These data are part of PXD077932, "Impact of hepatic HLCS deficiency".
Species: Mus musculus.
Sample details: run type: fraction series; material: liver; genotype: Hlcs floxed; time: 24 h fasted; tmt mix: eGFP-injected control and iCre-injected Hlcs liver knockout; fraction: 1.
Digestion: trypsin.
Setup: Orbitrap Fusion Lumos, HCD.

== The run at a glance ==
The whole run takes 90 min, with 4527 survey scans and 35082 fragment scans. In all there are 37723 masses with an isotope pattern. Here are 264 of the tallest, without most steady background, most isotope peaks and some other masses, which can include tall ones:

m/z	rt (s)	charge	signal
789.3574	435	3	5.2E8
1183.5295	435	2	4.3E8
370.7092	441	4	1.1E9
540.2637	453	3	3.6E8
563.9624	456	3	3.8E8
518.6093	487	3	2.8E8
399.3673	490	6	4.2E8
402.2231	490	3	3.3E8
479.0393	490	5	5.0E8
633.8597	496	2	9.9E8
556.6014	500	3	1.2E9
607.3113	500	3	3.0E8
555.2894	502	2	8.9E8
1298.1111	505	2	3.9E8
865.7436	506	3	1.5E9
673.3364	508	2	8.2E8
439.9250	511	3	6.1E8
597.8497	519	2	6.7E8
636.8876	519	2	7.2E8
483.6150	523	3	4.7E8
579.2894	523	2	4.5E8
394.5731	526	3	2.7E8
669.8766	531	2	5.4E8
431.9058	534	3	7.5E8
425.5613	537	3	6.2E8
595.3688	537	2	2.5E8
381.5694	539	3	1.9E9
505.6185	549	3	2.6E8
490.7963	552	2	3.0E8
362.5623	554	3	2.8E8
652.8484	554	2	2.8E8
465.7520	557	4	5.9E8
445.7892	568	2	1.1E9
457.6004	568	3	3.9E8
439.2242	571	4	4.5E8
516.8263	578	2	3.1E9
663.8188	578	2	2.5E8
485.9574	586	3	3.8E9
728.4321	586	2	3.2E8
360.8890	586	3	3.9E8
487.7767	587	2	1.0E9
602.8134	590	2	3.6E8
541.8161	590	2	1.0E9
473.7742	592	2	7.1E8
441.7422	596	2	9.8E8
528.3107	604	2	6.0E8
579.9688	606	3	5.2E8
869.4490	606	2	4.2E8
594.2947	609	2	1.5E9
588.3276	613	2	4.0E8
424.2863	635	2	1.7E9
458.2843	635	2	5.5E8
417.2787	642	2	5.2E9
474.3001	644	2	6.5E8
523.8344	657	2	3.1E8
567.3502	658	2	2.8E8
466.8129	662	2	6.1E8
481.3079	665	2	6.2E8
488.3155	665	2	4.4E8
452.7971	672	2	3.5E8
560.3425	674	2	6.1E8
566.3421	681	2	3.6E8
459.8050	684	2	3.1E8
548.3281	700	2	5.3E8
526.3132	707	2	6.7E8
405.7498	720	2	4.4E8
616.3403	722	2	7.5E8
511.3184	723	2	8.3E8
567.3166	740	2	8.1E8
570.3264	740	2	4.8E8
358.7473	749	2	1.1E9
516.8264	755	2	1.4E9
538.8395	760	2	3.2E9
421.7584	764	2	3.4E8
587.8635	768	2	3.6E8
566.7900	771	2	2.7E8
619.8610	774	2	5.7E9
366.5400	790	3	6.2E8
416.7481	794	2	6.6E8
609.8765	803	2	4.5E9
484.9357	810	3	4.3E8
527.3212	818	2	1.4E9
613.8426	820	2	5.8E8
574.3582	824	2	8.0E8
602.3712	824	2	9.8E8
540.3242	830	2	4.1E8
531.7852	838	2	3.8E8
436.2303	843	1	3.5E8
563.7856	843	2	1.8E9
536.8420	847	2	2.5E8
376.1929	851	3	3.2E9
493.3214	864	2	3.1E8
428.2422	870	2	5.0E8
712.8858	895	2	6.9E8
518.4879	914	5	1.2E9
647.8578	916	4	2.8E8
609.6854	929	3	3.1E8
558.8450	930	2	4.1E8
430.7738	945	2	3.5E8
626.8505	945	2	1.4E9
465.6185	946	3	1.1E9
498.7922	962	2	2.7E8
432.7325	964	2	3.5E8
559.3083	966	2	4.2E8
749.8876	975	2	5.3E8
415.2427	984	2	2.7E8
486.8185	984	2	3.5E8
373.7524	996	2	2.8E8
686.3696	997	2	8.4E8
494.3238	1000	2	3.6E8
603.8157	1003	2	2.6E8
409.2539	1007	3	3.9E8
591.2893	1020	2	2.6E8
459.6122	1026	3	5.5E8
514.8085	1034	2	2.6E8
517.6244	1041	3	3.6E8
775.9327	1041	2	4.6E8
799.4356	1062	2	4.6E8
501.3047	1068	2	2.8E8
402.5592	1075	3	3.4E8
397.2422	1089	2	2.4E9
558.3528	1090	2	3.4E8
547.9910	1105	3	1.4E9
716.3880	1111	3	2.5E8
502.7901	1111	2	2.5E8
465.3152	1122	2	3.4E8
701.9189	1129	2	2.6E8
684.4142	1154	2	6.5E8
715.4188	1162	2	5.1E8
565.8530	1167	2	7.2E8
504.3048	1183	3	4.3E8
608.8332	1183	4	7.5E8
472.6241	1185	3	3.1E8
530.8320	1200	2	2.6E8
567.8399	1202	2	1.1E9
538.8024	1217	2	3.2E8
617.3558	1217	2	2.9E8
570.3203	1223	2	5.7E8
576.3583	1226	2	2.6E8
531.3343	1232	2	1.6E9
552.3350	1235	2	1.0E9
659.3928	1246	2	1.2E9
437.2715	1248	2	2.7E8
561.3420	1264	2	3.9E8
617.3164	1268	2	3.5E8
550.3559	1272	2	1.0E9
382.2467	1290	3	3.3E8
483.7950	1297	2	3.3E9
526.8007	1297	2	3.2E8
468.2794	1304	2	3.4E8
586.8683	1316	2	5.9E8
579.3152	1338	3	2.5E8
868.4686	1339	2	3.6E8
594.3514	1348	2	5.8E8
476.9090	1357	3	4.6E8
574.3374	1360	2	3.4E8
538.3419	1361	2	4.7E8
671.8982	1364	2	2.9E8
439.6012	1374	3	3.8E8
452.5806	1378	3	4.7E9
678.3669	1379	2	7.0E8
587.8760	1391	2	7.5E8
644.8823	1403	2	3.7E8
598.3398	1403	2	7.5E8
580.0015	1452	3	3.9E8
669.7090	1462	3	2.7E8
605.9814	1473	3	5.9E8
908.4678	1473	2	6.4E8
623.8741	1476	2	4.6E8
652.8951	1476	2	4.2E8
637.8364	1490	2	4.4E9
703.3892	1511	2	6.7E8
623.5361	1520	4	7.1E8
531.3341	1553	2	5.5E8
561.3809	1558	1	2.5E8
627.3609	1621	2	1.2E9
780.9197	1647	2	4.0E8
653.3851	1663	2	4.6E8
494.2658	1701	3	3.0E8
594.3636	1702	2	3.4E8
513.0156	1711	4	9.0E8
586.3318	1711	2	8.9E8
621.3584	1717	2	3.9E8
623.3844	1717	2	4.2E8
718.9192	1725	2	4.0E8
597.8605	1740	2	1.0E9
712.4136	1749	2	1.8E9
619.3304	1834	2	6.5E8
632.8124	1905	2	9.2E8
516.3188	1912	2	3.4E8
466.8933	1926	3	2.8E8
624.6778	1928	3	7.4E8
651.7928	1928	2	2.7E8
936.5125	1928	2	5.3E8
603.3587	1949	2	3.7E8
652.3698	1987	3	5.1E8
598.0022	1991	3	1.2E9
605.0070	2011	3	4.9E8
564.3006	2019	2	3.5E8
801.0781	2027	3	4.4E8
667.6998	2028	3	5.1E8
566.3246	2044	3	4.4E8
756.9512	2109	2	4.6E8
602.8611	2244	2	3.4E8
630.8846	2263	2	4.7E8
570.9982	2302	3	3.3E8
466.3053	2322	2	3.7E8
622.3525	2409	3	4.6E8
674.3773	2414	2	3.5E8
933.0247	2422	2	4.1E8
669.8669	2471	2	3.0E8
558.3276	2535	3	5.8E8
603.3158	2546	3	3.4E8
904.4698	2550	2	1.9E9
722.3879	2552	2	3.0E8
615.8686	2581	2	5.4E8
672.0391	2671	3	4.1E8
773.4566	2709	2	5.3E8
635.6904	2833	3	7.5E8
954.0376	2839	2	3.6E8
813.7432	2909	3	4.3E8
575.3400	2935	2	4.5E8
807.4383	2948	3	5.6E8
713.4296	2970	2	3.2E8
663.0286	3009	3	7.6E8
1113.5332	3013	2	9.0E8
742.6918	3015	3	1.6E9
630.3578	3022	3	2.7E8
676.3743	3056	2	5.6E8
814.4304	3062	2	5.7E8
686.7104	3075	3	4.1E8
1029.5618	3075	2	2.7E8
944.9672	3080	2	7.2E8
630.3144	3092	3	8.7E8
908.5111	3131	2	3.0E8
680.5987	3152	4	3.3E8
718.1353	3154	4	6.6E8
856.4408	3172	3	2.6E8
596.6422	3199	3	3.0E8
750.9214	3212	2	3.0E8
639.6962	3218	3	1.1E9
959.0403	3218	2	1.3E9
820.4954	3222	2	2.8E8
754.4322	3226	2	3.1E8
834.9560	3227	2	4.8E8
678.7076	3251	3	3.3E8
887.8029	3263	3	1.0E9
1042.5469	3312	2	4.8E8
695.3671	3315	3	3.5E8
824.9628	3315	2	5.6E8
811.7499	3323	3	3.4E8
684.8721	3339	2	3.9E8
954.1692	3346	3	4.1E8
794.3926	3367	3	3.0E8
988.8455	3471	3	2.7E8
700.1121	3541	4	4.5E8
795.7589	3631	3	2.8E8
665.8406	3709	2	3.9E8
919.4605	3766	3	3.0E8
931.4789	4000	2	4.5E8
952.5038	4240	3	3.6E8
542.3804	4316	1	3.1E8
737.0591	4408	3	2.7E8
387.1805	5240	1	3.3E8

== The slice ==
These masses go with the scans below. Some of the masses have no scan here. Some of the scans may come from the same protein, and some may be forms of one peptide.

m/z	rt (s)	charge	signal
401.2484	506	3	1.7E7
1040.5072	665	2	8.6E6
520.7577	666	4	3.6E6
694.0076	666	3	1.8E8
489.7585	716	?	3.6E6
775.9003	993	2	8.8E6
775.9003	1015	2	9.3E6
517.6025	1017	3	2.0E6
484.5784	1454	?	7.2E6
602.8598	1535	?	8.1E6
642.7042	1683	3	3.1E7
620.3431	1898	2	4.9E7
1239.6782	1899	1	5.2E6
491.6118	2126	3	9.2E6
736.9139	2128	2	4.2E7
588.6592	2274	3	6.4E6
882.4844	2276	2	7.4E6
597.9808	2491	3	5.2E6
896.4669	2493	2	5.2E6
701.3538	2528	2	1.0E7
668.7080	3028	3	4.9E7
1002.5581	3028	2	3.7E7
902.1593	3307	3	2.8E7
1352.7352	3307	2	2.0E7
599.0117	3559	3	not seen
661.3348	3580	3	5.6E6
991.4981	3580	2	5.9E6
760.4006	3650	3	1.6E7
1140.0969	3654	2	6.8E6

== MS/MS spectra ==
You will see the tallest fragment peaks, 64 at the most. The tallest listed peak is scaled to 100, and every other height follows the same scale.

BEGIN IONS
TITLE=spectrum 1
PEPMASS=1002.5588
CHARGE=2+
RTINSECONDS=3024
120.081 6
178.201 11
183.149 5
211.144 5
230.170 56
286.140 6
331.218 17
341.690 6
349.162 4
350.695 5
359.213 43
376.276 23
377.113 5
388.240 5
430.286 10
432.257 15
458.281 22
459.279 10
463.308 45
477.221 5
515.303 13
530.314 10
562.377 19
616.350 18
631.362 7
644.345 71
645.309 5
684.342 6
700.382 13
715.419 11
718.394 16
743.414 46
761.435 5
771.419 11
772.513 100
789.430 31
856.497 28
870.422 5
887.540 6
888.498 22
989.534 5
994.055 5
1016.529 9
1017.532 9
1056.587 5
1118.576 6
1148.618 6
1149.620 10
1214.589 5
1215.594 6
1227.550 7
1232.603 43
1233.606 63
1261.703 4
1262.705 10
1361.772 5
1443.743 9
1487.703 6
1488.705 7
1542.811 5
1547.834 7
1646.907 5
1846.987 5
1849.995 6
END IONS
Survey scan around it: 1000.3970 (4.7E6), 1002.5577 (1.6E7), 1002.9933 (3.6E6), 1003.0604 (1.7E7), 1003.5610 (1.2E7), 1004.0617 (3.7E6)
Best hit: [TMT6plex]-EVGEVLC[Carbamidomethyl]TDPLVSK[TMT6plex]
Conf.: high, 99%
From: Succinate-semialdehyde dehydrogenase, mitochondrial (Aldh5a1, Q8BWF0)
Ions assigned:
  183.15 internal PL-CO
  211.14 internal PL
  230.17 intact tag
  286.14 internal VGE
  331.22 a1
  359.21 b1
  376.28 y1
  377.11 internal C[Carbamidomethyl]TD
  430.29 a2
  458.28 b2
  463.31 y2
  515.30 b3
  562.38 y3
  616.35 a4
  631.36 y9++
  644.35 b4
  715.42 a5
  743.41 b5
  772.51 y5
  856.50 b6
  887.54 y6
  1016.53 b7
  1017.53 b7 13C
  1148.62 y8
  1214.59 b9-H2O
  1215.59 b9-H2O 13C
  1232.60 b9
  1233.61 b9 13C
  1261.70 y9

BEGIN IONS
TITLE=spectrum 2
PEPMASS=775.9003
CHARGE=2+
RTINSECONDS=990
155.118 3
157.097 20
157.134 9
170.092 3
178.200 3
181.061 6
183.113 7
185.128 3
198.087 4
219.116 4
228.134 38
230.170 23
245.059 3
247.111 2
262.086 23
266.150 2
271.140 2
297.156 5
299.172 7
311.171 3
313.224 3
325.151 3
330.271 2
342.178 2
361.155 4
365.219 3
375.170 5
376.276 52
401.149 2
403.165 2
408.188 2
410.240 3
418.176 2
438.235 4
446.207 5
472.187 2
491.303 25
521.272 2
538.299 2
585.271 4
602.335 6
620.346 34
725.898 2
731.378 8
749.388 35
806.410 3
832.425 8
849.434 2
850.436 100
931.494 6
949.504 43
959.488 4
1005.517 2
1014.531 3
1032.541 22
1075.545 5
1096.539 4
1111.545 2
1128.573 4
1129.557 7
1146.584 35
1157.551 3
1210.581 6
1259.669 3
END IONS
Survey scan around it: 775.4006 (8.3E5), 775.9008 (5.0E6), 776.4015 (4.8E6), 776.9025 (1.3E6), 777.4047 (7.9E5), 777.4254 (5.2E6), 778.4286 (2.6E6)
Best hit: GVAINM[Oxidation]VTEEDK[TMT6plex]
Conf.: high, 99%
From: Eukaryotic initiation factor 4A-I (Eif4a1, P60843)
Ions assigned:
  157.10 b2
  157.13 internal AI-CO
  185.13 internal AI
  219.12 internal M[Oxidation]V-CO
  228.13 b3
  230.17 intact tag
  247.11 internal M[Oxidation]V
  262.09 internal NM[Oxidation]
  299.17 internal AIN
  361.16 internal NM[Oxidation]V
  375.17 internal INM[Oxidation]
  376.28 y1
  438.24 b5-NH3
  446.21 internal AINM[Oxidation]
  491.30 y2
  538.30 b6-CH4SO
  585.27 b6-NH3
  602.34 y3-H2O
  620.35 y3
  731.38 y4-H2O
  749.39 y4
  832.43 y5-H2O
  850.44 y5
  931.49 y6-H2O
  949.50 y6
  1032.54 y7-CH4SO
  1096.54 y7
  1146.58 y8-CH4SO
  1210.58 y8
  1259.67 y9-CH4SO

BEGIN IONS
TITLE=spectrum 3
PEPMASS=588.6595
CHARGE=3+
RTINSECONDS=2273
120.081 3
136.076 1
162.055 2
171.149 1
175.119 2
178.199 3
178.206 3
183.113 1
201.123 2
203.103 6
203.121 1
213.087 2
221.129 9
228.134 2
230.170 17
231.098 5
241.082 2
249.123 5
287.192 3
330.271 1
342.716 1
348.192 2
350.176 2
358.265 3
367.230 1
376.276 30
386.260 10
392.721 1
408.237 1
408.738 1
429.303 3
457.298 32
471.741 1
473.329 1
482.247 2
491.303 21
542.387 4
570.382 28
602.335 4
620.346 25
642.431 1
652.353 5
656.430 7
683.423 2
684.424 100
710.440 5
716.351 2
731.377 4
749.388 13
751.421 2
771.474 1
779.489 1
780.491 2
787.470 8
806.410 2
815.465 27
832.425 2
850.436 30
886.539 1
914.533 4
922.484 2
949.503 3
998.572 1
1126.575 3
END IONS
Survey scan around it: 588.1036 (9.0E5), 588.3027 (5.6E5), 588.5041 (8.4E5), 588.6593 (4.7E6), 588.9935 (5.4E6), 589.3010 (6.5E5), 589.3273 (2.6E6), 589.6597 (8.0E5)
Relative to scan 2, the neutral mass is about 213.17 Da heavier. Recurring here: that scan's y1, y2, y3, y4, y5 and y6.
Best hit: [TMT6plex]-GVAINMVTEEDK[TMT6plex]
Conf.: high, 99%
From: Eukaryotic initiation factor 4A-I (Eif4a1, P60843)
Ions assigned:
  183.11 internal VT-H2O
  201.12 internal VT
  203.10 internal TE-CO
  213.09 internal TE-H2O
  228.13 internal IN
  230.17 intact tag
  231.10 internal TE
  287.19 b1
  358.27 a2
  376.28 y1
  386.26 b2
  429.30 a3
  457.30 b3
  491.30 y2
  542.39 a4
  570.38 b4
  602.34 y3-H2O
  620.35 y3
  656.43 a5
  684.42 b5
  731.38 y4-H2O
  749.39 y4
  787.47 a6
  815.47 b6
  832.43 y5-H2O
  850.44 y5
  886.54 a7
  914.53 b7
  949.50 y6

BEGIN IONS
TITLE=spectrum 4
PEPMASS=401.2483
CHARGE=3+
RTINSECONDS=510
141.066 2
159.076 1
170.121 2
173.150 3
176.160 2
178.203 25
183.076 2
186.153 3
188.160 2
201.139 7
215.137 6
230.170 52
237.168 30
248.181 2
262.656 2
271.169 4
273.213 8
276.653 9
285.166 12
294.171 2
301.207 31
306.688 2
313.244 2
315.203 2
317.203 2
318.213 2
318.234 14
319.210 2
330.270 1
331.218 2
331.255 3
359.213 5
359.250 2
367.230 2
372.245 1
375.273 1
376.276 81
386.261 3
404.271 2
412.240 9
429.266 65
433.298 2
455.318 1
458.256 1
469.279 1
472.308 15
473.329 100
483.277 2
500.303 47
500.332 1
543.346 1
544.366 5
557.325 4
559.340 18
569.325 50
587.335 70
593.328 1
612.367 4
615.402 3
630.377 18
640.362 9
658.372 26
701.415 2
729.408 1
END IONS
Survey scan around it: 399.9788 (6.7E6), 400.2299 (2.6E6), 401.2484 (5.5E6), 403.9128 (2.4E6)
Best hit: [TMT6plex]-AQSAAAPK[TMT6plex]
Conf.: medium, 65%
Not ruled out: [TMT6plex]-AQSAAPAK[TMT6plex], very low, 5%
Ions assigned for the leading candidate:
  141.07 internal SA-H2O
  159.08 internal SA
  230.17 intact tag
  237.17 y2++
  273.21 a1
  301.21 b1
  359.25 y1-NH3
  376.28 y1
  412.24 b2-NH3
  429.27 b2
  455.32 y2-H2O
  473.33 y2
  544.37 y3
  559.34 a4
  569.33 b4-H2O
  587.34 b4
  615.40 y4
  630.38 a5
  640.36 b5-H2O
  658.37 b5
  701.42 a6
  729.41 b6

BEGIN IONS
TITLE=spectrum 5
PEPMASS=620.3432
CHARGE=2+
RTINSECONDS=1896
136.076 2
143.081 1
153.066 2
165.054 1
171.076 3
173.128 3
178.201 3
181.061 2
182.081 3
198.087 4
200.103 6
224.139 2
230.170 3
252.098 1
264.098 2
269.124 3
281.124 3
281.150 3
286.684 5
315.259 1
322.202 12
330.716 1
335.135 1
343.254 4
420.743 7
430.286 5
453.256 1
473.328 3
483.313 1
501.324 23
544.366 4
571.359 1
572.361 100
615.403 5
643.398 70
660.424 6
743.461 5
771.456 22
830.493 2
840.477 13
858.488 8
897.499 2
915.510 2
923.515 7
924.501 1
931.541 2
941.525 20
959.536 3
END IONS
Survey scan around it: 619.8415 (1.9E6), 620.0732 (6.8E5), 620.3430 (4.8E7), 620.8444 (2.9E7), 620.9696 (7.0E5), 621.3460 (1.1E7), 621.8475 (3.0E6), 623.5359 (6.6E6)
Best hit: [TMT6plex]-LSAAAQSTVY
Conf.: high, 99%
From: Glutathione peroxidase 1 (Gpx1, P11352)
Ions assigned:
  136.08 Y immonium
  143.08 internal AA
  182.08 y1
  200.10 internal AQ
  230.17 intact tag
  281.15 y2
  315.26 a1
  343.25 b1
  430.29 b2
  473.33 a3
  483.31 b3-H2O
  501.32 b3
  544.37 a4
  572.36 b4
  615.40 a5
  643.40 b5
  743.46 a6
  771.46 b6
  830.49 a7
  840.48 b7-H2O
  858.49 b7
  931.54 a8
  941.53 b8-H2O
  959.54 b8

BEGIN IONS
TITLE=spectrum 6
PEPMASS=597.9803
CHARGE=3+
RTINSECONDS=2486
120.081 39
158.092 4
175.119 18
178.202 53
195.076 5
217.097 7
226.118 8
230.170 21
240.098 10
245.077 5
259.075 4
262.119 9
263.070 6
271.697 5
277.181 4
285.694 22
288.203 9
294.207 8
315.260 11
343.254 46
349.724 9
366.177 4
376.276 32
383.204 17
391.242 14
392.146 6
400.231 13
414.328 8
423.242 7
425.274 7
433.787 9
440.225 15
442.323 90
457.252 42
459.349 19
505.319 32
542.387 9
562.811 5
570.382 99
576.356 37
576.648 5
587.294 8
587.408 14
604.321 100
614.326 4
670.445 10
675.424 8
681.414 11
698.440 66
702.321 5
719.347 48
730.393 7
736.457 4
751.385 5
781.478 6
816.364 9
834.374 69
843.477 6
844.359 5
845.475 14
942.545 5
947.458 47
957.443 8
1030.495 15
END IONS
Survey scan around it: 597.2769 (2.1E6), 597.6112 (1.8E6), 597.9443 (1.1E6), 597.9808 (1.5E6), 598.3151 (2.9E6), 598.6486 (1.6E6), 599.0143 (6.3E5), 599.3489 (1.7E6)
Best hit: [TMT6plex]-LVQQM[Oxidation]LDDFGPQR
Conf.: high, 99%
From: Uroporphyrinogen decarboxylase (Urod, P70697)
Ions assigned:
  120.08 F immonium
  158.09 y1-NH3
  175.12 y1
  226.12 internal PQ
  230.17 intact tag
  315.26 a1
  343.25 b1
  383.20 y3-NH3
  400.23 y3
  414.33 a2
  440.23 y4-NH3
  442.32 b2
  457.25 y4
  542.39 a3
  570.38 b3
  576.65 prec-CH4SO+++
  587.29 y5-NH3
  604.32 y5
  670.45 a4
  681.41 b4-NH3
  698.44 b4
  702.32 y6-NH3
  719.35 y6
  781.48 b5-CH4SO
  816.36 y7-H2O
  834.37 y7
  845.48 b5
  947.46 y8
  1030.50 y9-CH4SO

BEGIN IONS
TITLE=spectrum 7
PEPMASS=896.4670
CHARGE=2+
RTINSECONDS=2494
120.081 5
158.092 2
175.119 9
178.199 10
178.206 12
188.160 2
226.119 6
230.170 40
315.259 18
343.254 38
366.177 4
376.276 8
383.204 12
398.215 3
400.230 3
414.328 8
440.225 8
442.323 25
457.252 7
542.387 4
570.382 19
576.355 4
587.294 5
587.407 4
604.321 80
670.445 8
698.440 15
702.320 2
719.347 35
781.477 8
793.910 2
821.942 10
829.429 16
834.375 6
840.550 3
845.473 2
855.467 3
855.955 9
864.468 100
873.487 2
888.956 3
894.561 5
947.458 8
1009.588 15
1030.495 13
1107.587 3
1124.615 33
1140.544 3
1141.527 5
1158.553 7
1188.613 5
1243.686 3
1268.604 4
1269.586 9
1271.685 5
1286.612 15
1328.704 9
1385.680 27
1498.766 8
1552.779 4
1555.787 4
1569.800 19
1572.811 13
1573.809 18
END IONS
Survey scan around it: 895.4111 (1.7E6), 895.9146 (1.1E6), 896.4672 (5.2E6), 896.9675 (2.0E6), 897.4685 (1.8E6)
The same neutral mass as scan 6, in a different charge state and at about the same time. The peaks in common include that scan's b5, y1, y3, y4, y5, y6, y7 and y8.
Best hit: [TMT6plex]-LVQQM[Oxidation]LDDFGPQR
Conf.: high, 99%
From: Uroporphyrinogen decarboxylase (Urod, P70697)
Ions assigned:
  120.08 F immonium
  158.09 y1-NH3
  175.12 y1
  230.17 intact tag
  315.26 a1
  343.25 b1
  383.20 y3-NH3
  400.23 y3
  414.33 a2
  440.23 y4-NH3
  442.32 b2
  457.25 y4
  542.39 a3
  570.38 b3
  587.29 y5-NH3
  604.32 y5
  670.45 a4
  698.44 b4
  702.32 y6-NH3
  719.35 y6
  781.48 b5-CH4SO
  834.38 y7
  845.47 b5
  864.47 prec-CH4SO++
  894.56 b6-CH4SO
  947.46 y8
  1009.59 b7-CH4SO
  1030.50 y9-CH4SO
  1124.62 b8-CH4SO
  1158.55 y10-CH4SO
  1188.61 b8
  1271.69 b9-CH4SO
  1286.61 y11-CH4SO
  1328.70 b10-CH4SO
  1385.68 y12-CH4SO

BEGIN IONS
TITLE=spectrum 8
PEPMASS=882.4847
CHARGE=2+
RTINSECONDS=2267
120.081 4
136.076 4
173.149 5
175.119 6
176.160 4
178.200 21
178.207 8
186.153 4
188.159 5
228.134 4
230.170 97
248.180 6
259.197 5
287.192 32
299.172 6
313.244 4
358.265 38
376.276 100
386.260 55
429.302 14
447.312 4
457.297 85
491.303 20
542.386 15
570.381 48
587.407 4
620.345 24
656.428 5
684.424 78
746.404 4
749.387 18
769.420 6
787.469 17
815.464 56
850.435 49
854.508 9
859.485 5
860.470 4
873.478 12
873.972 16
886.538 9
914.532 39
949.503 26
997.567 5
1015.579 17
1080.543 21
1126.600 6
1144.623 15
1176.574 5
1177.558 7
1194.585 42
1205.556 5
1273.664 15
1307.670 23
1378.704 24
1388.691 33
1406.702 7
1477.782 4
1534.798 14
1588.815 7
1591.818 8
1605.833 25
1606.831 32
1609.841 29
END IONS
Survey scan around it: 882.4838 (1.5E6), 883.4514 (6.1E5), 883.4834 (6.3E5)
Same neutral mass as scan 3, in a different charge state and at about the same time. The peaks in common include that scan's b6, b7, y1, y2, y3, y4, y5 and y6.
Best hit: [TMT6plex]-GVAINMVTEEDK[TMT6plex]
Conf.: high, 99%
From: Eukaryotic initiation factor 4A-I (Eif4a1, P60843)
Ions assigned:
  228.13 internal IN
  230.17 intact tag
  259.20 a1
  287.19 b1
  299.17 internal AIN
  358.27 a2
  376.28 y1
  386.26 b2
  429.30 a3
  457.30 b3
  491.30 y2
  542.39 a4
  570.38 b4
  620.35 y3
  656.43 a5
  684.42 b5
  749.39 y4
  787.47 a6
  815.46 b6
  850.44 y5
  873.48 prec-H2O++
  873.97 prec-NH3++
  886.54 a7
  914.53 b7
  949.50 y6
  997.57 b8-H2O
  1015.58 b8
  1080.54 y7
  1144.62 b9
  1176.57 y8-H2O
  1177.56 y8-NH3
  1194.59 y8
  1273.66 b10
  1307.67 y9
  1378.70 y10
  1388.69 b11
  1477.78 y11

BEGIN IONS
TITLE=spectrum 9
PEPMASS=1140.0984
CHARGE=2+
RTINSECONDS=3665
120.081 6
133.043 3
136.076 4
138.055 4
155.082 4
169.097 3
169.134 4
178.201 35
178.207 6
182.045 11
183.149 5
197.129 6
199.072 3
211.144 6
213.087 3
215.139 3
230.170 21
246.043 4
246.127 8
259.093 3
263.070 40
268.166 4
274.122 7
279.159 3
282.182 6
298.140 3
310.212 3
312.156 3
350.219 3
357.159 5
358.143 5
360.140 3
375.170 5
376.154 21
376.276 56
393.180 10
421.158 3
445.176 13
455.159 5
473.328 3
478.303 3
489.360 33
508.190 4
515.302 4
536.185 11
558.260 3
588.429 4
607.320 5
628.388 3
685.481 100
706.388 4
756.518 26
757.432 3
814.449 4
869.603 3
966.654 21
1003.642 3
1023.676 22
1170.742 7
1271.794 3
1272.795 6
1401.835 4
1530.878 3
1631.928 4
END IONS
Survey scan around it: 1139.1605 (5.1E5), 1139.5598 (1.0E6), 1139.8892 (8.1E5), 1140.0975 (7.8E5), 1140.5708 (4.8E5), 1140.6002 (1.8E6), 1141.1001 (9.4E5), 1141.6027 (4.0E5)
Best hit: DM[Oxidation]LC[Carbamidomethyl]ITEETFGPLAPVIK[TMT6plex]
Conf.: high, 99%
From: Succinate-semialdehyde dehydrogenase, mitochondrial (Aldh5a1, Q8BWF0)
Ions assigned:
  120.08 F immonium
  133.04 C(cam) immonium
  155.08 internal GP
  169.10 internal AP
  169.13 internal PV-CO
  183.15 internal PL-CO
  197.13 internal PV
  199.07 b2-CH4SO
  211.14 internal PL
  215.14 internal IT
  230.17 intact tag
  246.13 internal LC[Carbamidomethyl]-CO
  259.09 internal EE
  263.07 b2
  268.17 internal GPL
  274.12 internal LC[Carbamidomethyl]
  282.18 internal PLA
  310.21 internal PVI
  312.16 b3-CH4SO
  357.16 internal C[Carbamidomethyl]IT-H2O
  358.14 b3-H2O
  360.14 internal TEE
  375.17 internal C[Carbamidomethyl]IT
  376.15 b3
  376.28 y1
  421.16 internal M[Oxidation]LC[Carbamidomethyl]
  478.30 internal PLAPV
  489.36 y2
  508.19 a4
  536.19 b4
  588.43 y3
  685.48 y4
  756.52 y5
  869.60 y6
  966.65 y7
  1023.68 y8
  1170.74 y9
  1271.79 y10

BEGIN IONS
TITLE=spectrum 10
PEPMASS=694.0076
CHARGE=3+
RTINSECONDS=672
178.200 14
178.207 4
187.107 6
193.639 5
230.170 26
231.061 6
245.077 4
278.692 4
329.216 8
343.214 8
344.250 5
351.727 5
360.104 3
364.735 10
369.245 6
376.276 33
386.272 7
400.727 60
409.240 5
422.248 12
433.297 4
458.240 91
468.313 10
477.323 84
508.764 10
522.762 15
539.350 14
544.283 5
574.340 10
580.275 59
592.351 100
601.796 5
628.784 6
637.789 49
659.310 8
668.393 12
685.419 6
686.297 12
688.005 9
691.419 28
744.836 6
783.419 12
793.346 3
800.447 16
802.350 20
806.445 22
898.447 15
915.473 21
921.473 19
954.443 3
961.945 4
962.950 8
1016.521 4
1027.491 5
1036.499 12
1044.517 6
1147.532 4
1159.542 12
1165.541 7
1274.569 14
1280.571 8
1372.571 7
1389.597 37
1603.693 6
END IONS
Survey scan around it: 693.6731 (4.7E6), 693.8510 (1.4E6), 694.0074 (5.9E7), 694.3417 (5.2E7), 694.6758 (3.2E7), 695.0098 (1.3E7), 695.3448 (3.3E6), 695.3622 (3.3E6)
Best hit: [TMT6plex]-RVAEDDEDDDVDTK[TMT6plex]
Conf.: high, 99%
From: Prothymosin alpha (Ptma, P26350)
Ions assigned:
  193.64 b1++
  230.17 intact tag
  231.06 internal DD
  245.08 internal ED
  278.69 b3++
  343.21 b4++
  360.10 internal EDD
  376.28 y1
  386.27 b1
  400.73 b5++
  458.24 b6++
  468.31 b2-NH3
  477.32 y2
  522.76 b7++
  539.35 b3-NH3
  574.34 y3-H2O
  580.28 b8++
  592.35 y3
  628.78 b9-H2O++
  637.79 b9++
  668.39 b4-NH3
  685.42 b4
  686.30 b10-H2O++
  688.01 prec-H2O+++
  691.42 y4
  744.84 b11++
  783.42 b5-NH3
  793.35 b12-H2O++
  800.45 b5
  802.35 b12++
  806.45 y5
  898.45 b6-NH3
  915.47 b6
  921.47 y6
  1016.52 a7
  1027.49 b7-NH3
  1036.50 y7
  1044.52 b7
  1147.53 y8-H2O
  1159.54 b8
  1165.54 y8
  1274.57 b9
  1280.57 y9
  1372.57 b10-NH3
  1389.60 b10
  1603.69 b12

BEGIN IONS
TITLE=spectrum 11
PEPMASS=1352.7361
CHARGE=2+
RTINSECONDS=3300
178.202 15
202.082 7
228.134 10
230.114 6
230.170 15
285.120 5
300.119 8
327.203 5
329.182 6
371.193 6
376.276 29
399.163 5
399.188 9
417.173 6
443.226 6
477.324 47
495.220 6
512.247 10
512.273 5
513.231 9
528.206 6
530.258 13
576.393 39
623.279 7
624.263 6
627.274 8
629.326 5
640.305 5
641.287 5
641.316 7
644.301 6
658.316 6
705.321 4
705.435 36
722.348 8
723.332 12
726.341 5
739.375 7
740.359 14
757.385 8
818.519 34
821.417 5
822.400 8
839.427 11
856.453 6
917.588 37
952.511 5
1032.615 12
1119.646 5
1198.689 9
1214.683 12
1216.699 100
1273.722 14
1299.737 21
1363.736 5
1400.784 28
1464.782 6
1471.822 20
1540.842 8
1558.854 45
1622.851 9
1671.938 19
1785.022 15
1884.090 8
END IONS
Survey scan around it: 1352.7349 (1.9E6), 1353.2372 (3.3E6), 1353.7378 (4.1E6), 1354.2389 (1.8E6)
Best hit: LNSNTQVVLLSATM[Oxidation]PSDVLEVTK[TMT6plex]
Conf.: high, 99%
From: Eukaryotic initiation factor 4A-I (Eif4a1, P60843)
Ions assigned:
  202.08 internal NS
  228.13 b2
  230.11 internal TQ
  230.17 intact tag
  300.12 internal PSD
  327.20 internal QVV
  329.18 internal TQV
  376.28 y1
  399.19 internal PSDV
  417.17 internal NSNT
  443.23 internal NTQV
  477.32 y2
  512.25 b5-H2O
  512.27 internal PSDVL
  513.23 b5-NH3
  530.26 b5
  576.39 y3
  640.31 b6-H2O
  641.29 b6-NH3
  641.32 internal PSDVLE
  658.32 b6
  705.44 y4
  739.38 b7-H2O
  740.36 b7-NH3
  757.39 b7
  818.52 y5
  839.43 b8-NH3
  856.45 b8
  917.59 y6
  952.51 b9-NH3
  1032.62 y7
  1119.65 y8
  1198.69 y9-H2O
  1216.70 y9
  1299.74 y10-CH4SO
  1363.74 y10
  1400.78 y11-CH4SO
  1464.78 y11
  1471.82 y12-CH4SO
  1558.85 y13-CH4SO
  1622.85 y13
  1671.94 y14-CH4SO
  1785.02 y15-CH4SO
  1884.09 y16-CH4SO

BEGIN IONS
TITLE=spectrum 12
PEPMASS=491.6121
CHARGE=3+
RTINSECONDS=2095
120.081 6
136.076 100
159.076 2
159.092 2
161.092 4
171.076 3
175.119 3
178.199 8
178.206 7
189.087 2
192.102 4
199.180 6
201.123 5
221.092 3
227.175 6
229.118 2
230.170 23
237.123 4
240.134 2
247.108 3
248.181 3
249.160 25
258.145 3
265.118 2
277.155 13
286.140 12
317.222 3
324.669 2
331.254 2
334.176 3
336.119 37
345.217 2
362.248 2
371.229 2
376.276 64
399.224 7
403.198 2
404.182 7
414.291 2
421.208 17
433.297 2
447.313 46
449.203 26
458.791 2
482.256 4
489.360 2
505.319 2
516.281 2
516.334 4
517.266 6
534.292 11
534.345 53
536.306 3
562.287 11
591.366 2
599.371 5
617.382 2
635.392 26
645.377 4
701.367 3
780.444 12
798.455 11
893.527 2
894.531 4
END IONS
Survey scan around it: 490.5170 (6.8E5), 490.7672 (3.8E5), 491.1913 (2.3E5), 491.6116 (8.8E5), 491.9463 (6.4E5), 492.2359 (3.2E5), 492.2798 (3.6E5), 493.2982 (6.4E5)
Best hit: IYGDIIYTSAK[TMT6plex]
Conf.: high, 99%
From: Succinate-semialdehyde dehydrogenase, mitochondrial (Aldh5a1, Q8BWF0)
Ions assigned:
  136.08 Y immonium
  159.08 internal SA
  161.09 internal TS-CO
  171.08 internal TS-H2O
  189.09 internal TS
  199.18 internal II-CO
  201.12 internal DI-CO
  221.09 internal YG
  227.18 internal II
  229.12 internal DI
  230.17 intact tag
  237.12 internal YT-CO
  247.11 internal YT-H2O
  249.16 a2
  265.12 internal YT
  277.16 b2
  286.14 internal GDI
  334.18 b3
  336.12 internal YGD
  376.28 y1
  399.22 internal GDII
  421.21 a4
  447.31 y2
  449.20 b4
  516.33 y3-H2O
  534.29 a5
  534.35 y3
  562.29 b5
  617.38 y4-H2O
  635.39 y4
  780.44 y5-H2O
  798.46 y5
  893.53 y6-H2O

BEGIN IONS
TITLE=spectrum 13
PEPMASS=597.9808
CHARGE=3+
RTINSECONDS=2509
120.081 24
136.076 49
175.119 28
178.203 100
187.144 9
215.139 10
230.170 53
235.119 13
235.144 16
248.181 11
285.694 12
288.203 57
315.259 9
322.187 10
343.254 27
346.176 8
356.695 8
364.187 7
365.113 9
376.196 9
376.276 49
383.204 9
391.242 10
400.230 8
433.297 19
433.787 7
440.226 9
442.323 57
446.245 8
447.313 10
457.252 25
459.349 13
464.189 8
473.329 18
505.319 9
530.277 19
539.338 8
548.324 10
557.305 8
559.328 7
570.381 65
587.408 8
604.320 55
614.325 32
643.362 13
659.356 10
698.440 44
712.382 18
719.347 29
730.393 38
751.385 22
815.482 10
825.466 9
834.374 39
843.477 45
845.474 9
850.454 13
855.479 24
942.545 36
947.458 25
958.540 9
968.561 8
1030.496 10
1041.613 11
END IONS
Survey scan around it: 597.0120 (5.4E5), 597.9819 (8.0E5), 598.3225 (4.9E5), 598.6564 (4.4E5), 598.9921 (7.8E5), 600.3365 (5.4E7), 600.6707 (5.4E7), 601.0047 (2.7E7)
Same neutral mass as scan 7, at another charge and at about the same time. Recurring here: scan 7's b5, y1, y3, y4, y5, y6, y7 and y8.
Best hit: [TMT6plex]-LVQQM[Oxidation]LDDFGPQR
Conf.: high, 99%
From: Uroporphyrinogen decarboxylase (Urod, P70697)
Ions assigned:
  120.08 F immonium
  175.12 y1
  230.17 intact tag
  315.26 a1
  343.25 b1
  383.20 y3-NH3
  400.23 y3
  440.23 y4-NH3
  442.32 b2
  457.25 y4
  570.38 b3
  604.32 y5
  698.44 b4
  719.35 y6
  834.37 y7
  845.47 b5
  947.46 y8
  1030.50 y9-CH4SO

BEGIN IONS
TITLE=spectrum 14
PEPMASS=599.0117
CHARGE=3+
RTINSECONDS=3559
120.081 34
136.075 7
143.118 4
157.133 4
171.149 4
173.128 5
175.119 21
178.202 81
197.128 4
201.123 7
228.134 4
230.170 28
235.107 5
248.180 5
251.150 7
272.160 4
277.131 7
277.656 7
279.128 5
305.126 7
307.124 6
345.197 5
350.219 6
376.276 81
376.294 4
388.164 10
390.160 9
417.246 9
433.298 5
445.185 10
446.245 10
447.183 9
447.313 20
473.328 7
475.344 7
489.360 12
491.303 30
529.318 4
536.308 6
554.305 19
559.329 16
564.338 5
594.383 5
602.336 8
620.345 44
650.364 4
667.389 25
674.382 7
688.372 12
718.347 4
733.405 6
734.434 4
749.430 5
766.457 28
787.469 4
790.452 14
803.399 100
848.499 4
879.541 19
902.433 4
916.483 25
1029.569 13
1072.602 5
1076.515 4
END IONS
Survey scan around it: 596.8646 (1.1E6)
Best hit: [TMT6plex]-DTIEDILVLHLER
Conf.: high, 99%
From: Type II inositol 1,4,5-trisphosphate 5-phosphatase (Inpp5b, Q8K337)
Ions assigned:
  175.12 y1
  230.17 intact tag
  277.66 y4++
  345.20 b1
  350.22 internal VLH
  417.25 y3
  446.25 b2
  554.31 y4
  559.33 b3
  650.36 y5-NH3
  667.39 y5
  688.37 b4
  749.43 y6-NH3
  766.46 y6
  803.40 b5
  879.54 y7
  916.48 b6
  1029.57 b7

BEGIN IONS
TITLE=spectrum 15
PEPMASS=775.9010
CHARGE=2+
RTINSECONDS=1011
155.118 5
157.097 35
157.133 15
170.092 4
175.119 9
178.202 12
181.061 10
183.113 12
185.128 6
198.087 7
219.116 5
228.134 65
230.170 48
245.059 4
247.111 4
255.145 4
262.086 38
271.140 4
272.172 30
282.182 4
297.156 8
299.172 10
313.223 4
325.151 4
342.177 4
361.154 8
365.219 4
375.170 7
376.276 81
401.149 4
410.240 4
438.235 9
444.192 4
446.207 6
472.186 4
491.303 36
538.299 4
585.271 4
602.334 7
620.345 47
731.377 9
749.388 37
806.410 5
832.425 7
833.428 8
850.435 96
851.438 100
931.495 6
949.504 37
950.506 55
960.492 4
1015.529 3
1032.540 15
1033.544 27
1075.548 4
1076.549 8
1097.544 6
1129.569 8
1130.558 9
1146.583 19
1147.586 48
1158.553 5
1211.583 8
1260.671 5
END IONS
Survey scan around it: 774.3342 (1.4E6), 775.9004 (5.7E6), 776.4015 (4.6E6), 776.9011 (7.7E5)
The same precursor as scan 2 and at about the same time. Recurring here: scan 2's b2, b3, y1, y2, y3, y4, y5 and y6.
Best hit: GVAINM[Oxidation]VTEEDK[TMT6plex]
Conf.: high, 98%
From: Eukaryotic initiation factor 4A-I (Eif4a1, P60843)
Ions assigned:
  157.10 b2
  157.13 internal AI-CO
  185.13 internal AI
  219.12 internal M[Oxidation]V-CO
  228.13 b3
  230.17 intact tag
  247.11 internal M[Oxidation]V
  262.09 internal NM[Oxidation]
  299.17 internal AIN
  361.15 internal NM[Oxidation]V
  375.17 internal INM[Oxidation]
  376.28 y1
  438.24 b5-NH3
  446.21 internal AINM[Oxidation]
  491.30 y2
  538.30 b6-CH4SO
  585.27 b6-NH3
  602.33 y3-H2O
  620.35 y3
  731.38 y4-H2O
  749.39 y4
  832.43 y5-H2O
  850.44 y5
  851.44 y5 13C
  931.50 y6-H2O
  949.50 y6
  1032.54 y7-CH4SO
  1146.58 y8-CH4SO

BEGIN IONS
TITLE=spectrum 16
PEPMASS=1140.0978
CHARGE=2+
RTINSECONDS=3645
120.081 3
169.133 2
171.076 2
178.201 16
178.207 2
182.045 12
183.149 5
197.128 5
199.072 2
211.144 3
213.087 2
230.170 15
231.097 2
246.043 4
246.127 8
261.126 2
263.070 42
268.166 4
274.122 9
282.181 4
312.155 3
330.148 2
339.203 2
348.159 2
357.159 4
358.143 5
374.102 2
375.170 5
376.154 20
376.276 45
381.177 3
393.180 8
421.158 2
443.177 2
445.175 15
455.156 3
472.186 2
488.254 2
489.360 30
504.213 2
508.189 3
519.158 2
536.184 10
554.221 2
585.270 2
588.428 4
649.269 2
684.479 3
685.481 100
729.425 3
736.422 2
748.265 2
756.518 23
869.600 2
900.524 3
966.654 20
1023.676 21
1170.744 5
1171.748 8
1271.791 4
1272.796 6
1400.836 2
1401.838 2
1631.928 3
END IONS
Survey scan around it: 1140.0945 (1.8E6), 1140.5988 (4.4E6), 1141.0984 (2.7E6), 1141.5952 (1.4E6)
Same precursor as scan 9 and at about the same time. The peaks in common include scan 9's y3, y4, y5, y6, y7, y8, y9 and y10.
Best hit: DM[Oxidation]LC[Carbamidomethyl]ITEETFGPLAPVIK[TMT6plex]
Conf.: high, 99%
From: Succinate-semialdehyde dehydrogenase, mitochondrial (Aldh5a1, Q8BWF0)
Ions assigned:
  120.08 F immonium
  169.13 internal PV-CO
  183.15 internal PL-CO
  197.13 internal PV
  199.07 b2-CH4SO
  211.14 internal PL
  213.09 internal TE-H2O
  230.17 intact tag
  231.10 internal TE
  246.13 internal LC[Carbamidomethyl]-CO
  261.13 internal M[Oxidation]L
  263.07 b2
  268.17 internal GPL
  274.12 internal LC[Carbamidomethyl]
  282.18 internal PLA
  312.16 b3-CH4SO
  339.20 internal GPLA
  348.16 a3
  357.16 internal C[Carbamidomethyl]IT-H2O
  358.14 b3-H2O
  375.17 internal C[Carbamidomethyl]IT
  376.15 b3
  376.28 y1
  421.16 internal M[Oxidation]LC[Carbamidomethyl]
  472.19 b4-CH4SO
  488.25 internal LC[Carbamidomethyl]IT
  489.36 y2
  504.21 internal C[Carbamidomethyl]ITE
  508.19 a4
  536.18 b4
  585.27 b5-CH4SO
  588.43 y3
  649.27 b5
  685.48 y4
  756.52 y5
  869.60 y6
  966.65 y7
  1023.68 y8
  1170.74 y9
  1171.75 y9 13C
  1271.79 y10
  1400.84 y11
  1401.84 y11 13C

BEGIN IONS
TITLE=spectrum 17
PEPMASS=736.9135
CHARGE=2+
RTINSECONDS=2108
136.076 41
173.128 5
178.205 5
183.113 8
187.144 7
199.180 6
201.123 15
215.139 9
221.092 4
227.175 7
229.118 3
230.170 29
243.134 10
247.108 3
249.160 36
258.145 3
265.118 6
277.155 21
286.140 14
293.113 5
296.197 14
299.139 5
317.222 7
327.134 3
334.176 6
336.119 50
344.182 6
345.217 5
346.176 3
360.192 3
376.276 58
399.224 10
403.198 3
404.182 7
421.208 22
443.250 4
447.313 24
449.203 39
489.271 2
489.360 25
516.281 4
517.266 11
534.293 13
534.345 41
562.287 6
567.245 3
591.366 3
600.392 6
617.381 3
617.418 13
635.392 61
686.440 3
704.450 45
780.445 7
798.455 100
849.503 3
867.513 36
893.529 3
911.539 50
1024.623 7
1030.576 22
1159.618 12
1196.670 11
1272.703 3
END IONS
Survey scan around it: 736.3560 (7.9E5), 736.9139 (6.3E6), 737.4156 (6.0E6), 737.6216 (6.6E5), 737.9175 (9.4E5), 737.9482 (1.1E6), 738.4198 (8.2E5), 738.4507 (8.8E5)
Same neutral mass as scan 12, in a different charge state and at about the same time. The peaks in common include that scan's b3, b4, b5, y1, y2, y3, y4 and y5.
Best hit: IYGDIIYTSAK[TMT6plex]
Conf.: high, 99%
From: Succinate-semialdehyde dehydrogenase, mitochondrial (Aldh5a1, Q8BWF0)
Ions assigned:
  136.08 Y immonium
  199.18 internal II-CO
  201.12 internal DI-CO
  221.09 internal YG
  227.18 internal II
  229.12 internal DI
  230.17 intact tag
  247.11 internal YT-H2O
  249.16 a2
  265.12 internal YT
  277.16 b2
  286.14 internal GDI
  334.18 b3
  336.12 internal YGD
  376.28 y1
  399.22 internal GDII
  421.21 a4
  447.31 y2
  449.20 b4
  534.29 a5
  534.35 y3
  562.29 b5
  617.38 y4-H2O
  635.39 y4
  780.45 y5-H2O
  798.46 y5
  893.53 y6-H2O
  911.54 y6
  1024.62 y7
  1196.67 y9

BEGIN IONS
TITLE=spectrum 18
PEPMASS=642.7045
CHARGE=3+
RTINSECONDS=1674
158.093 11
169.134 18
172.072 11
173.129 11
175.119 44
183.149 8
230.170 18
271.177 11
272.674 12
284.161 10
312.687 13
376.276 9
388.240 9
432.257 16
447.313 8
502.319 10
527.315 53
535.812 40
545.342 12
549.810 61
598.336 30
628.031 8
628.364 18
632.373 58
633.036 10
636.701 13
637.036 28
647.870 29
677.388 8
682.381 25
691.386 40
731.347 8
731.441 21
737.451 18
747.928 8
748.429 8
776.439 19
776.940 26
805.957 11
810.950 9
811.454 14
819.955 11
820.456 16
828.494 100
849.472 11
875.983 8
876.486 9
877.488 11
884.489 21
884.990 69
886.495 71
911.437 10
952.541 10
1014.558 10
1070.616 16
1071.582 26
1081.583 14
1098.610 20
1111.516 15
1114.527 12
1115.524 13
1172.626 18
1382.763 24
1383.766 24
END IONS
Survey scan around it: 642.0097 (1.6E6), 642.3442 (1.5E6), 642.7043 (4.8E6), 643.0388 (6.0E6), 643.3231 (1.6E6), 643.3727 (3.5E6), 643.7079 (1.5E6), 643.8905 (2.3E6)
Best hit: [TMT6plex]-SARPLTGGEPVSLGSLR
Conf.: high, 99%
From: Glutathione peroxidase 1 (Gpx1, P11352)
Ions assigned:
  158.09 y1-NH3
  175.12 y1
  230.17 intact tag
  271.18 y2-NH3
  272.67 b3++
  284.16 internal PVS
  312.69 b4-NH3++
  388.24 b2
  432.26 y4
  527.32 b3-NH3
  545.34 y5
  549.81 b9++
  598.34 b10++
  632.37 y6
  636.70 prec-H2O+++
  637.04 prec-H2O+++ 13C
  647.87 b11++
  682.38 b12-H2O++
  691.39 b12++
  731.44 y7
  737.45 b5-NH3
  747.93 b13++
  748.43 b13++ 13C
  776.44 b14++
  776.94 b14++ 13C
  810.95 b15-H2O++
  811.45 b15-H2O++ 13C
  819.96 b15++
  820.46 b15++ 13C
  828.49 y8
  952.54 b8-NH3
  1014.56 y10
  1070.62 a9
  1071.58 y11
  1081.58 b9-NH3
  1098.61 b9
  1172.63 y12
  1382.76 y14
  1383.77 y14 13C

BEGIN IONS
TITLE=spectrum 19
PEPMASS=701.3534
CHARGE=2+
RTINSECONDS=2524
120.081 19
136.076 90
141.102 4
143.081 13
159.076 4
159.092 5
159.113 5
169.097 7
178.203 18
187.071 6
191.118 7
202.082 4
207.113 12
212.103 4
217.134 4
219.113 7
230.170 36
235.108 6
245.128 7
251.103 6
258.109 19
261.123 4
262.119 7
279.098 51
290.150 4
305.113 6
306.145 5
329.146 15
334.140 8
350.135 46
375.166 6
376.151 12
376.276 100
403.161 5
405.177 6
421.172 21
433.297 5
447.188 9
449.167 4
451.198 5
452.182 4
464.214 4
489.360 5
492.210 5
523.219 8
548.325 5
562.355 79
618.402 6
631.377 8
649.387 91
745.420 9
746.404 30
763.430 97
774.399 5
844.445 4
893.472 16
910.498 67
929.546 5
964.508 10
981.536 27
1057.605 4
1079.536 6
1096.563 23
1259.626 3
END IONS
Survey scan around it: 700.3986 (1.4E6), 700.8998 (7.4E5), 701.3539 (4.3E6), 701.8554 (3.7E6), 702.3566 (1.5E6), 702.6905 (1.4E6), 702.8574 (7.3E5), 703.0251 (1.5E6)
Best hit: AAYDAFNSWK[TMT6plex]
Conf.: high, 99%
From: Succinate-semialdehyde dehydrogenase, mitochondrial (Aldh5a1, Q8BWF0)
Ions assigned:
  120.08 F immonium
  136.08 Y immonium
  143.08 b2
  159.08 internal DA-CO
  159.09 W immonium
  187.07 internal DA
  191.12 internal AF-CO
  202.08 internal NS
  207.11 internal AY-CO
  219.11 internal AF
  230.17 intact tag
  235.11 internal AY
  251.10 internal YD-CO
  262.12 internal FN
  279.10 internal YD
  306.15 b3
  334.14 internal DAF
  350.14 internal AYD
  376.28 y1
  403.16 b4-H2O
  421.17 b4
  464.21 a5
  492.21 b5
  562.36 y2
  631.38 y3-H2O
  649.39 y3
  745.42 y4-H2O
  746.40 y4-NH3
  763.43 y4
  893.47 y5-NH3
  910.50 y5
  964.51 y6-NH3
  981.54 y6
  1079.54 y7-NH3
  1096.56 y7
  1259.63 y8

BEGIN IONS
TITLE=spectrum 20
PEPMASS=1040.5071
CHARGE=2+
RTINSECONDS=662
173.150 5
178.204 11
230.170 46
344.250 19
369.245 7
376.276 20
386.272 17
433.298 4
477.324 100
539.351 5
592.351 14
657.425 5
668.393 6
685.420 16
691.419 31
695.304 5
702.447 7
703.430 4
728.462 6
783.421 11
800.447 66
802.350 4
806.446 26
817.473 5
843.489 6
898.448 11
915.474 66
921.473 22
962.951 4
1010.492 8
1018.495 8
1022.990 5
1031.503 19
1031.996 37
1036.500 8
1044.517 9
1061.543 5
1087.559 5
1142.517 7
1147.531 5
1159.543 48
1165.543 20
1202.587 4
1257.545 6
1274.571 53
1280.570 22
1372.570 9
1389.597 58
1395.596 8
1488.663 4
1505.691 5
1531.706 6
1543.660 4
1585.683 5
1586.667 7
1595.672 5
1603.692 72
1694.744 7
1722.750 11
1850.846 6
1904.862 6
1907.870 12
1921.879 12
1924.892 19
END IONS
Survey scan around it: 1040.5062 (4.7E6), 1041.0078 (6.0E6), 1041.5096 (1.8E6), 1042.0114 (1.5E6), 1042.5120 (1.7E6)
The same neutral mass as scan 10, in a different charge state and at about the same time. Shared peaks include that scan's y2, y3, y4, y5, y6, y7, y8 and y9.
Best hit: [TMT6plex]-RVAEDDEDDDVDTK[TMT6plex]
Conf.: high, 99%
From: Prothymosin alpha (Ptma, P26350)
Ions assigned:
  230.17 intact tag
  376.28 y1
  386.27 b1
  477.32 y2
  539.35 b3-NH3
  592.35 y3
  657.43 a4
  668.39 b4-NH3
  685.42 b4
  691.42 y4
  695.30 b10++
  783.42 b5-NH3
  800.45 b5
  802.35 b12++
  806.45 y5
  898.45 b6-NH3
  915.47 b6
  921.47 y6
  1018.50 y7-H2O
  1031.50 prec-H2O++
  1032.00 prec-NH3++
  1036.50 y7
  1044.52 b7
  1142.52 b8-NH3
  1147.53 y8-H2O
  1159.54 b8
  1165.54 y8
  1257.55 b9-NH3
  1274.57 b9
  1280.57 y9
  1372.57 b10-NH3
  1389.60 b10
  1395.60 y10
  1488.66 b11
  1585.68 b12-H2O
  1586.67 b12-NH3
  1595.67 y12
  1603.69 b12
  1694.74 y13

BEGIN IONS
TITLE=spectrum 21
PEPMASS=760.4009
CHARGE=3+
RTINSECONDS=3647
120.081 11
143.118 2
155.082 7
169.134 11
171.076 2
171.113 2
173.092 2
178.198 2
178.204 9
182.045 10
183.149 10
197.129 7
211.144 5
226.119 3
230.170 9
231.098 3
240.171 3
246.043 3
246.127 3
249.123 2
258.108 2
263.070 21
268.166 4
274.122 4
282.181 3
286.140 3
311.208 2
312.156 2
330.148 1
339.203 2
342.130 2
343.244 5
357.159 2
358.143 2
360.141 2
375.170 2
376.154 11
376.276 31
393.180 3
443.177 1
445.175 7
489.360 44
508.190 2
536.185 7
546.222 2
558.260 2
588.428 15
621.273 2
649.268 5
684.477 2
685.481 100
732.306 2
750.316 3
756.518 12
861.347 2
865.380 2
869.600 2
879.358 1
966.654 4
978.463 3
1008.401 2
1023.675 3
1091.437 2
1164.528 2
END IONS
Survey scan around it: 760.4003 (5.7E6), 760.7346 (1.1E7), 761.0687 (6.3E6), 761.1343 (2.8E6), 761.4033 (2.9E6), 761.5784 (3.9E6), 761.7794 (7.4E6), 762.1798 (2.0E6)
The same neutral mass as scan 16, at another charge and at about the same time. The peaks in common include that scan's y1, y2, y3, y4, y5, y6, y7 and y8.
Best hit: DM[Oxidation]LC[Carbamidomethyl]ITEETFGPLAPVIK[TMT6plex]
Conf.: high, 99%
From: Succinate-semialdehyde dehydrogenase, mitochondrial (Aldh5a1, Q8BWF0)
Ions assigned:
  120.08 F immonium
  155.08 internal GP
  169.13 internal PV-CO
  183.15 internal PL-CO
  197.13 internal PV
  211.14 internal PL
  230.17 intact tag
  231.10 internal TE
  246.13 internal LC[Carbamidomethyl]-CO
  249.12 internal TF
  263.07 b2
  268.17 internal GPL
  274.12 internal LC[Carbamidomethyl]
  282.18 internal PLA
  312.16 b3-CH4SO
  339.20 internal GPLA
  342.13 internal TEE-H2O
  343.24 y4++
  357.16 internal C[Carbamidomethyl]IT-H2O
  358.14 b3-H2O
  360.14 internal TEE
  375.17 internal C[Carbamidomethyl]IT
  376.15 b3
  376.28 y1
  489.36 y2
  508.19 a4
  536.19 b4
  588.43 y3
  621.27 a5
  649.27 b5
  685.48 y4
  732.31 b6-H2O
  750.32 b6
  756.52 y5
  861.35 b7-H2O
  869.60 y6
  879.36 b7
  966.65 y7
  1008.40 b8
  1023.68 y8
  1091.44 b9-H2O

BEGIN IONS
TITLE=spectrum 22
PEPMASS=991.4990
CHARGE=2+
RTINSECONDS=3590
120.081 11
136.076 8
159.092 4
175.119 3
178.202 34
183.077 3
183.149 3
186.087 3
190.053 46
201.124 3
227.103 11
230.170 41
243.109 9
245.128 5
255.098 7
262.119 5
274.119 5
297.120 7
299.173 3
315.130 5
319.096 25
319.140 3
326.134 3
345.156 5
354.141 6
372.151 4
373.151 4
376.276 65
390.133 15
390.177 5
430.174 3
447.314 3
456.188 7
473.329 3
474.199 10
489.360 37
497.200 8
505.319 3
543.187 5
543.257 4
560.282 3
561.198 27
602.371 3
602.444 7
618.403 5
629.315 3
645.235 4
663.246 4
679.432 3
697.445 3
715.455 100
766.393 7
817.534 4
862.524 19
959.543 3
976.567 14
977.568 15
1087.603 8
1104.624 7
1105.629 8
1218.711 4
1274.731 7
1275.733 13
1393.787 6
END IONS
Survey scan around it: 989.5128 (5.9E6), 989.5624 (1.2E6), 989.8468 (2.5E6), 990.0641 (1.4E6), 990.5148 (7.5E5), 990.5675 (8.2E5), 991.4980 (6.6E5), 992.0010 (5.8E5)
Best hit: [Acetyl]-M[Oxidation]EANGFGLQNFPELK[TMT6plex]
Conf.: high, 99%
From: Uroporphyrinogen decarboxylase (Urod, P70697)
Ions assigned:
  120.08 F immonium
  186.09 internal AN
  190.05 b1
  227.10 internal PE
  230.17 intact tag
  243.11 internal QN
  245.13 internal FP
  255.10 b2-CH4SO
  262.12 internal NF
  297.12 internal EAN-H2O
  299.17 internal GLQ
  315.13 internal EAN
  319.10 b2
  319.14 internal NGF
  326.13 b3-CH4SO
  372.15 internal EANG
  376.28 y1
  390.13 b3
  390.18 internal QNF
  489.36 y2
  497.20 b5-CH4SO
  543.19 b5-H2O
  561.20 b5
  618.40 y3
  697.45 y4-H2O
  715.46 y4
  862.52 y5
  959.54 y6-NH3
  976.57 y6
  977.57 y6 13C
  1087.60 y7-NH3
  1104.62 y7
  1105.63 y7 13C
  1274.73 y9

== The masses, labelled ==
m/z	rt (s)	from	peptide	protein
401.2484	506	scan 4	[TMT6plex]-AQSAAAPK[TMT6plex] (uncertain)	-
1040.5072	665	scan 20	[TMT6plex]-RVAEDDEDDDVDTK[TMT6plex]	Ptma
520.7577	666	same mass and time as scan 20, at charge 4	[TMT6plex]-RVAEDDEDDDVDTK[TMT6plex]	Ptma
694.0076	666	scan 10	[TMT6plex]-RVAEDDEDDDVDTK[TMT6plex]	Ptma
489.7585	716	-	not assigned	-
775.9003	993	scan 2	GVAINM[Oxidation]VTEEDK[TMT6plex]	Eif4a1
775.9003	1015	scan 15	GVAINM[Oxidation]VTEEDK[TMT6plex]	Eif4a1
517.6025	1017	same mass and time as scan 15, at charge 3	GVAINM[Oxidation]VTEEDK[TMT6plex]	Eif4a1
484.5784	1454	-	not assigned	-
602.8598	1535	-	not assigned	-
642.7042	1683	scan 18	[TMT6plex]-SARPLTGGEPVSLGSLR	Gpx1
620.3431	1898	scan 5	[TMT6plex]-LSAAAQSTVY	Gpx1
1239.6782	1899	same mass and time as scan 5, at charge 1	[TMT6plex]-LSAAAQSTVY	Gpx1
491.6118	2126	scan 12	IYGDIIYTSAK[TMT6plex]	Aldh5a1
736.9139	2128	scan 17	IYGDIIYTSAK[TMT6plex]	Aldh5a1
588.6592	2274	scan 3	[TMT6plex]-GVAINMVTEEDK[TMT6plex]	Eif4a1
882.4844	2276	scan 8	[TMT6plex]-GVAINMVTEEDK[TMT6plex]	Eif4a1
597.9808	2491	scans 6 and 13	[TMT6plex]-LVQQM[Oxidation]LDDFGPQR	Urod
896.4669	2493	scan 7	[TMT6plex]-LVQQM[Oxidation]LDDFGPQR	Urod
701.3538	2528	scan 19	AAYDAFNSWK[TMT6plex]	Aldh5a1
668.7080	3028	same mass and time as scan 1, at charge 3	[TMT6plex]-EVGEVLC[Carbamidomethyl]TDPLVSK[TMT6plex]	Aldh5a1
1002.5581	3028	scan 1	[TMT6plex]-EVGEVLC[Carbamidomethyl]TDPLVSK[TMT6plex]	Aldh5a1
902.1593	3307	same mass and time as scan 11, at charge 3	LNSNTQVVLLSATM[Oxidation]PSDVLEVTK[TMT6plex]	Eif4a1
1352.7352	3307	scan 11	LNSNTQVVLLSATM[Oxidation]PSDVLEVTK[TMT6plex]	Eif4a1
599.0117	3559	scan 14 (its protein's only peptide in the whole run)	[TMT6plex]-DTIEDILVLHLER	Inpp5b (rests on one peptide)
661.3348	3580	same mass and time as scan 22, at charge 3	[Acetyl]-M[Oxidation]EANGFGLQNFPELK[TMT6plex]	Urod
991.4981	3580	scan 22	[Acetyl]-M[Oxidation]EANGFGLQNFPELK[TMT6plex]	Urod
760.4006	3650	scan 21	DM[Oxidation]LC[Carbamidomethyl]ITEETFGPLAPVIK[TMT6plex]	Aldh5a1
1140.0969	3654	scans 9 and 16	DM[Oxidation]LC[Carbamidomethyl]ITEETFGPLAPVIK[TMT6plex]	Aldh5a1

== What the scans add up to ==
- Scans 1, 9, 12, 16, 17, 19 and 21: 4 peptides of Succinate-semialdehyde dehydrogenase, mitochondrial (Aldh5a1, Q8BWF0). These scans cover residues 92-101, 162-172, 254-267 and 419-436 of its 523 residues.
- Scans 2, 3, 8, 11 and 15: 2 peptides of Eukaryotic initiation factor 4A-I (Eif4a1, P60843). These scans cover residues 203-225 and 370-381 of its 406 residues.
- Scans 5 and 18: 2 peptides of Glutathione peroxidase 1 (Gpx1, P11352). These scans cover residues 6-15 and 18-34 of its 201 residues.
- Scans 6, 7, 13 and 22: 2 peptides of Uroporphyrinogen decarboxylase (Urod, P70697). These scans cover residues 1-15 and 320-332 of its 367 residues.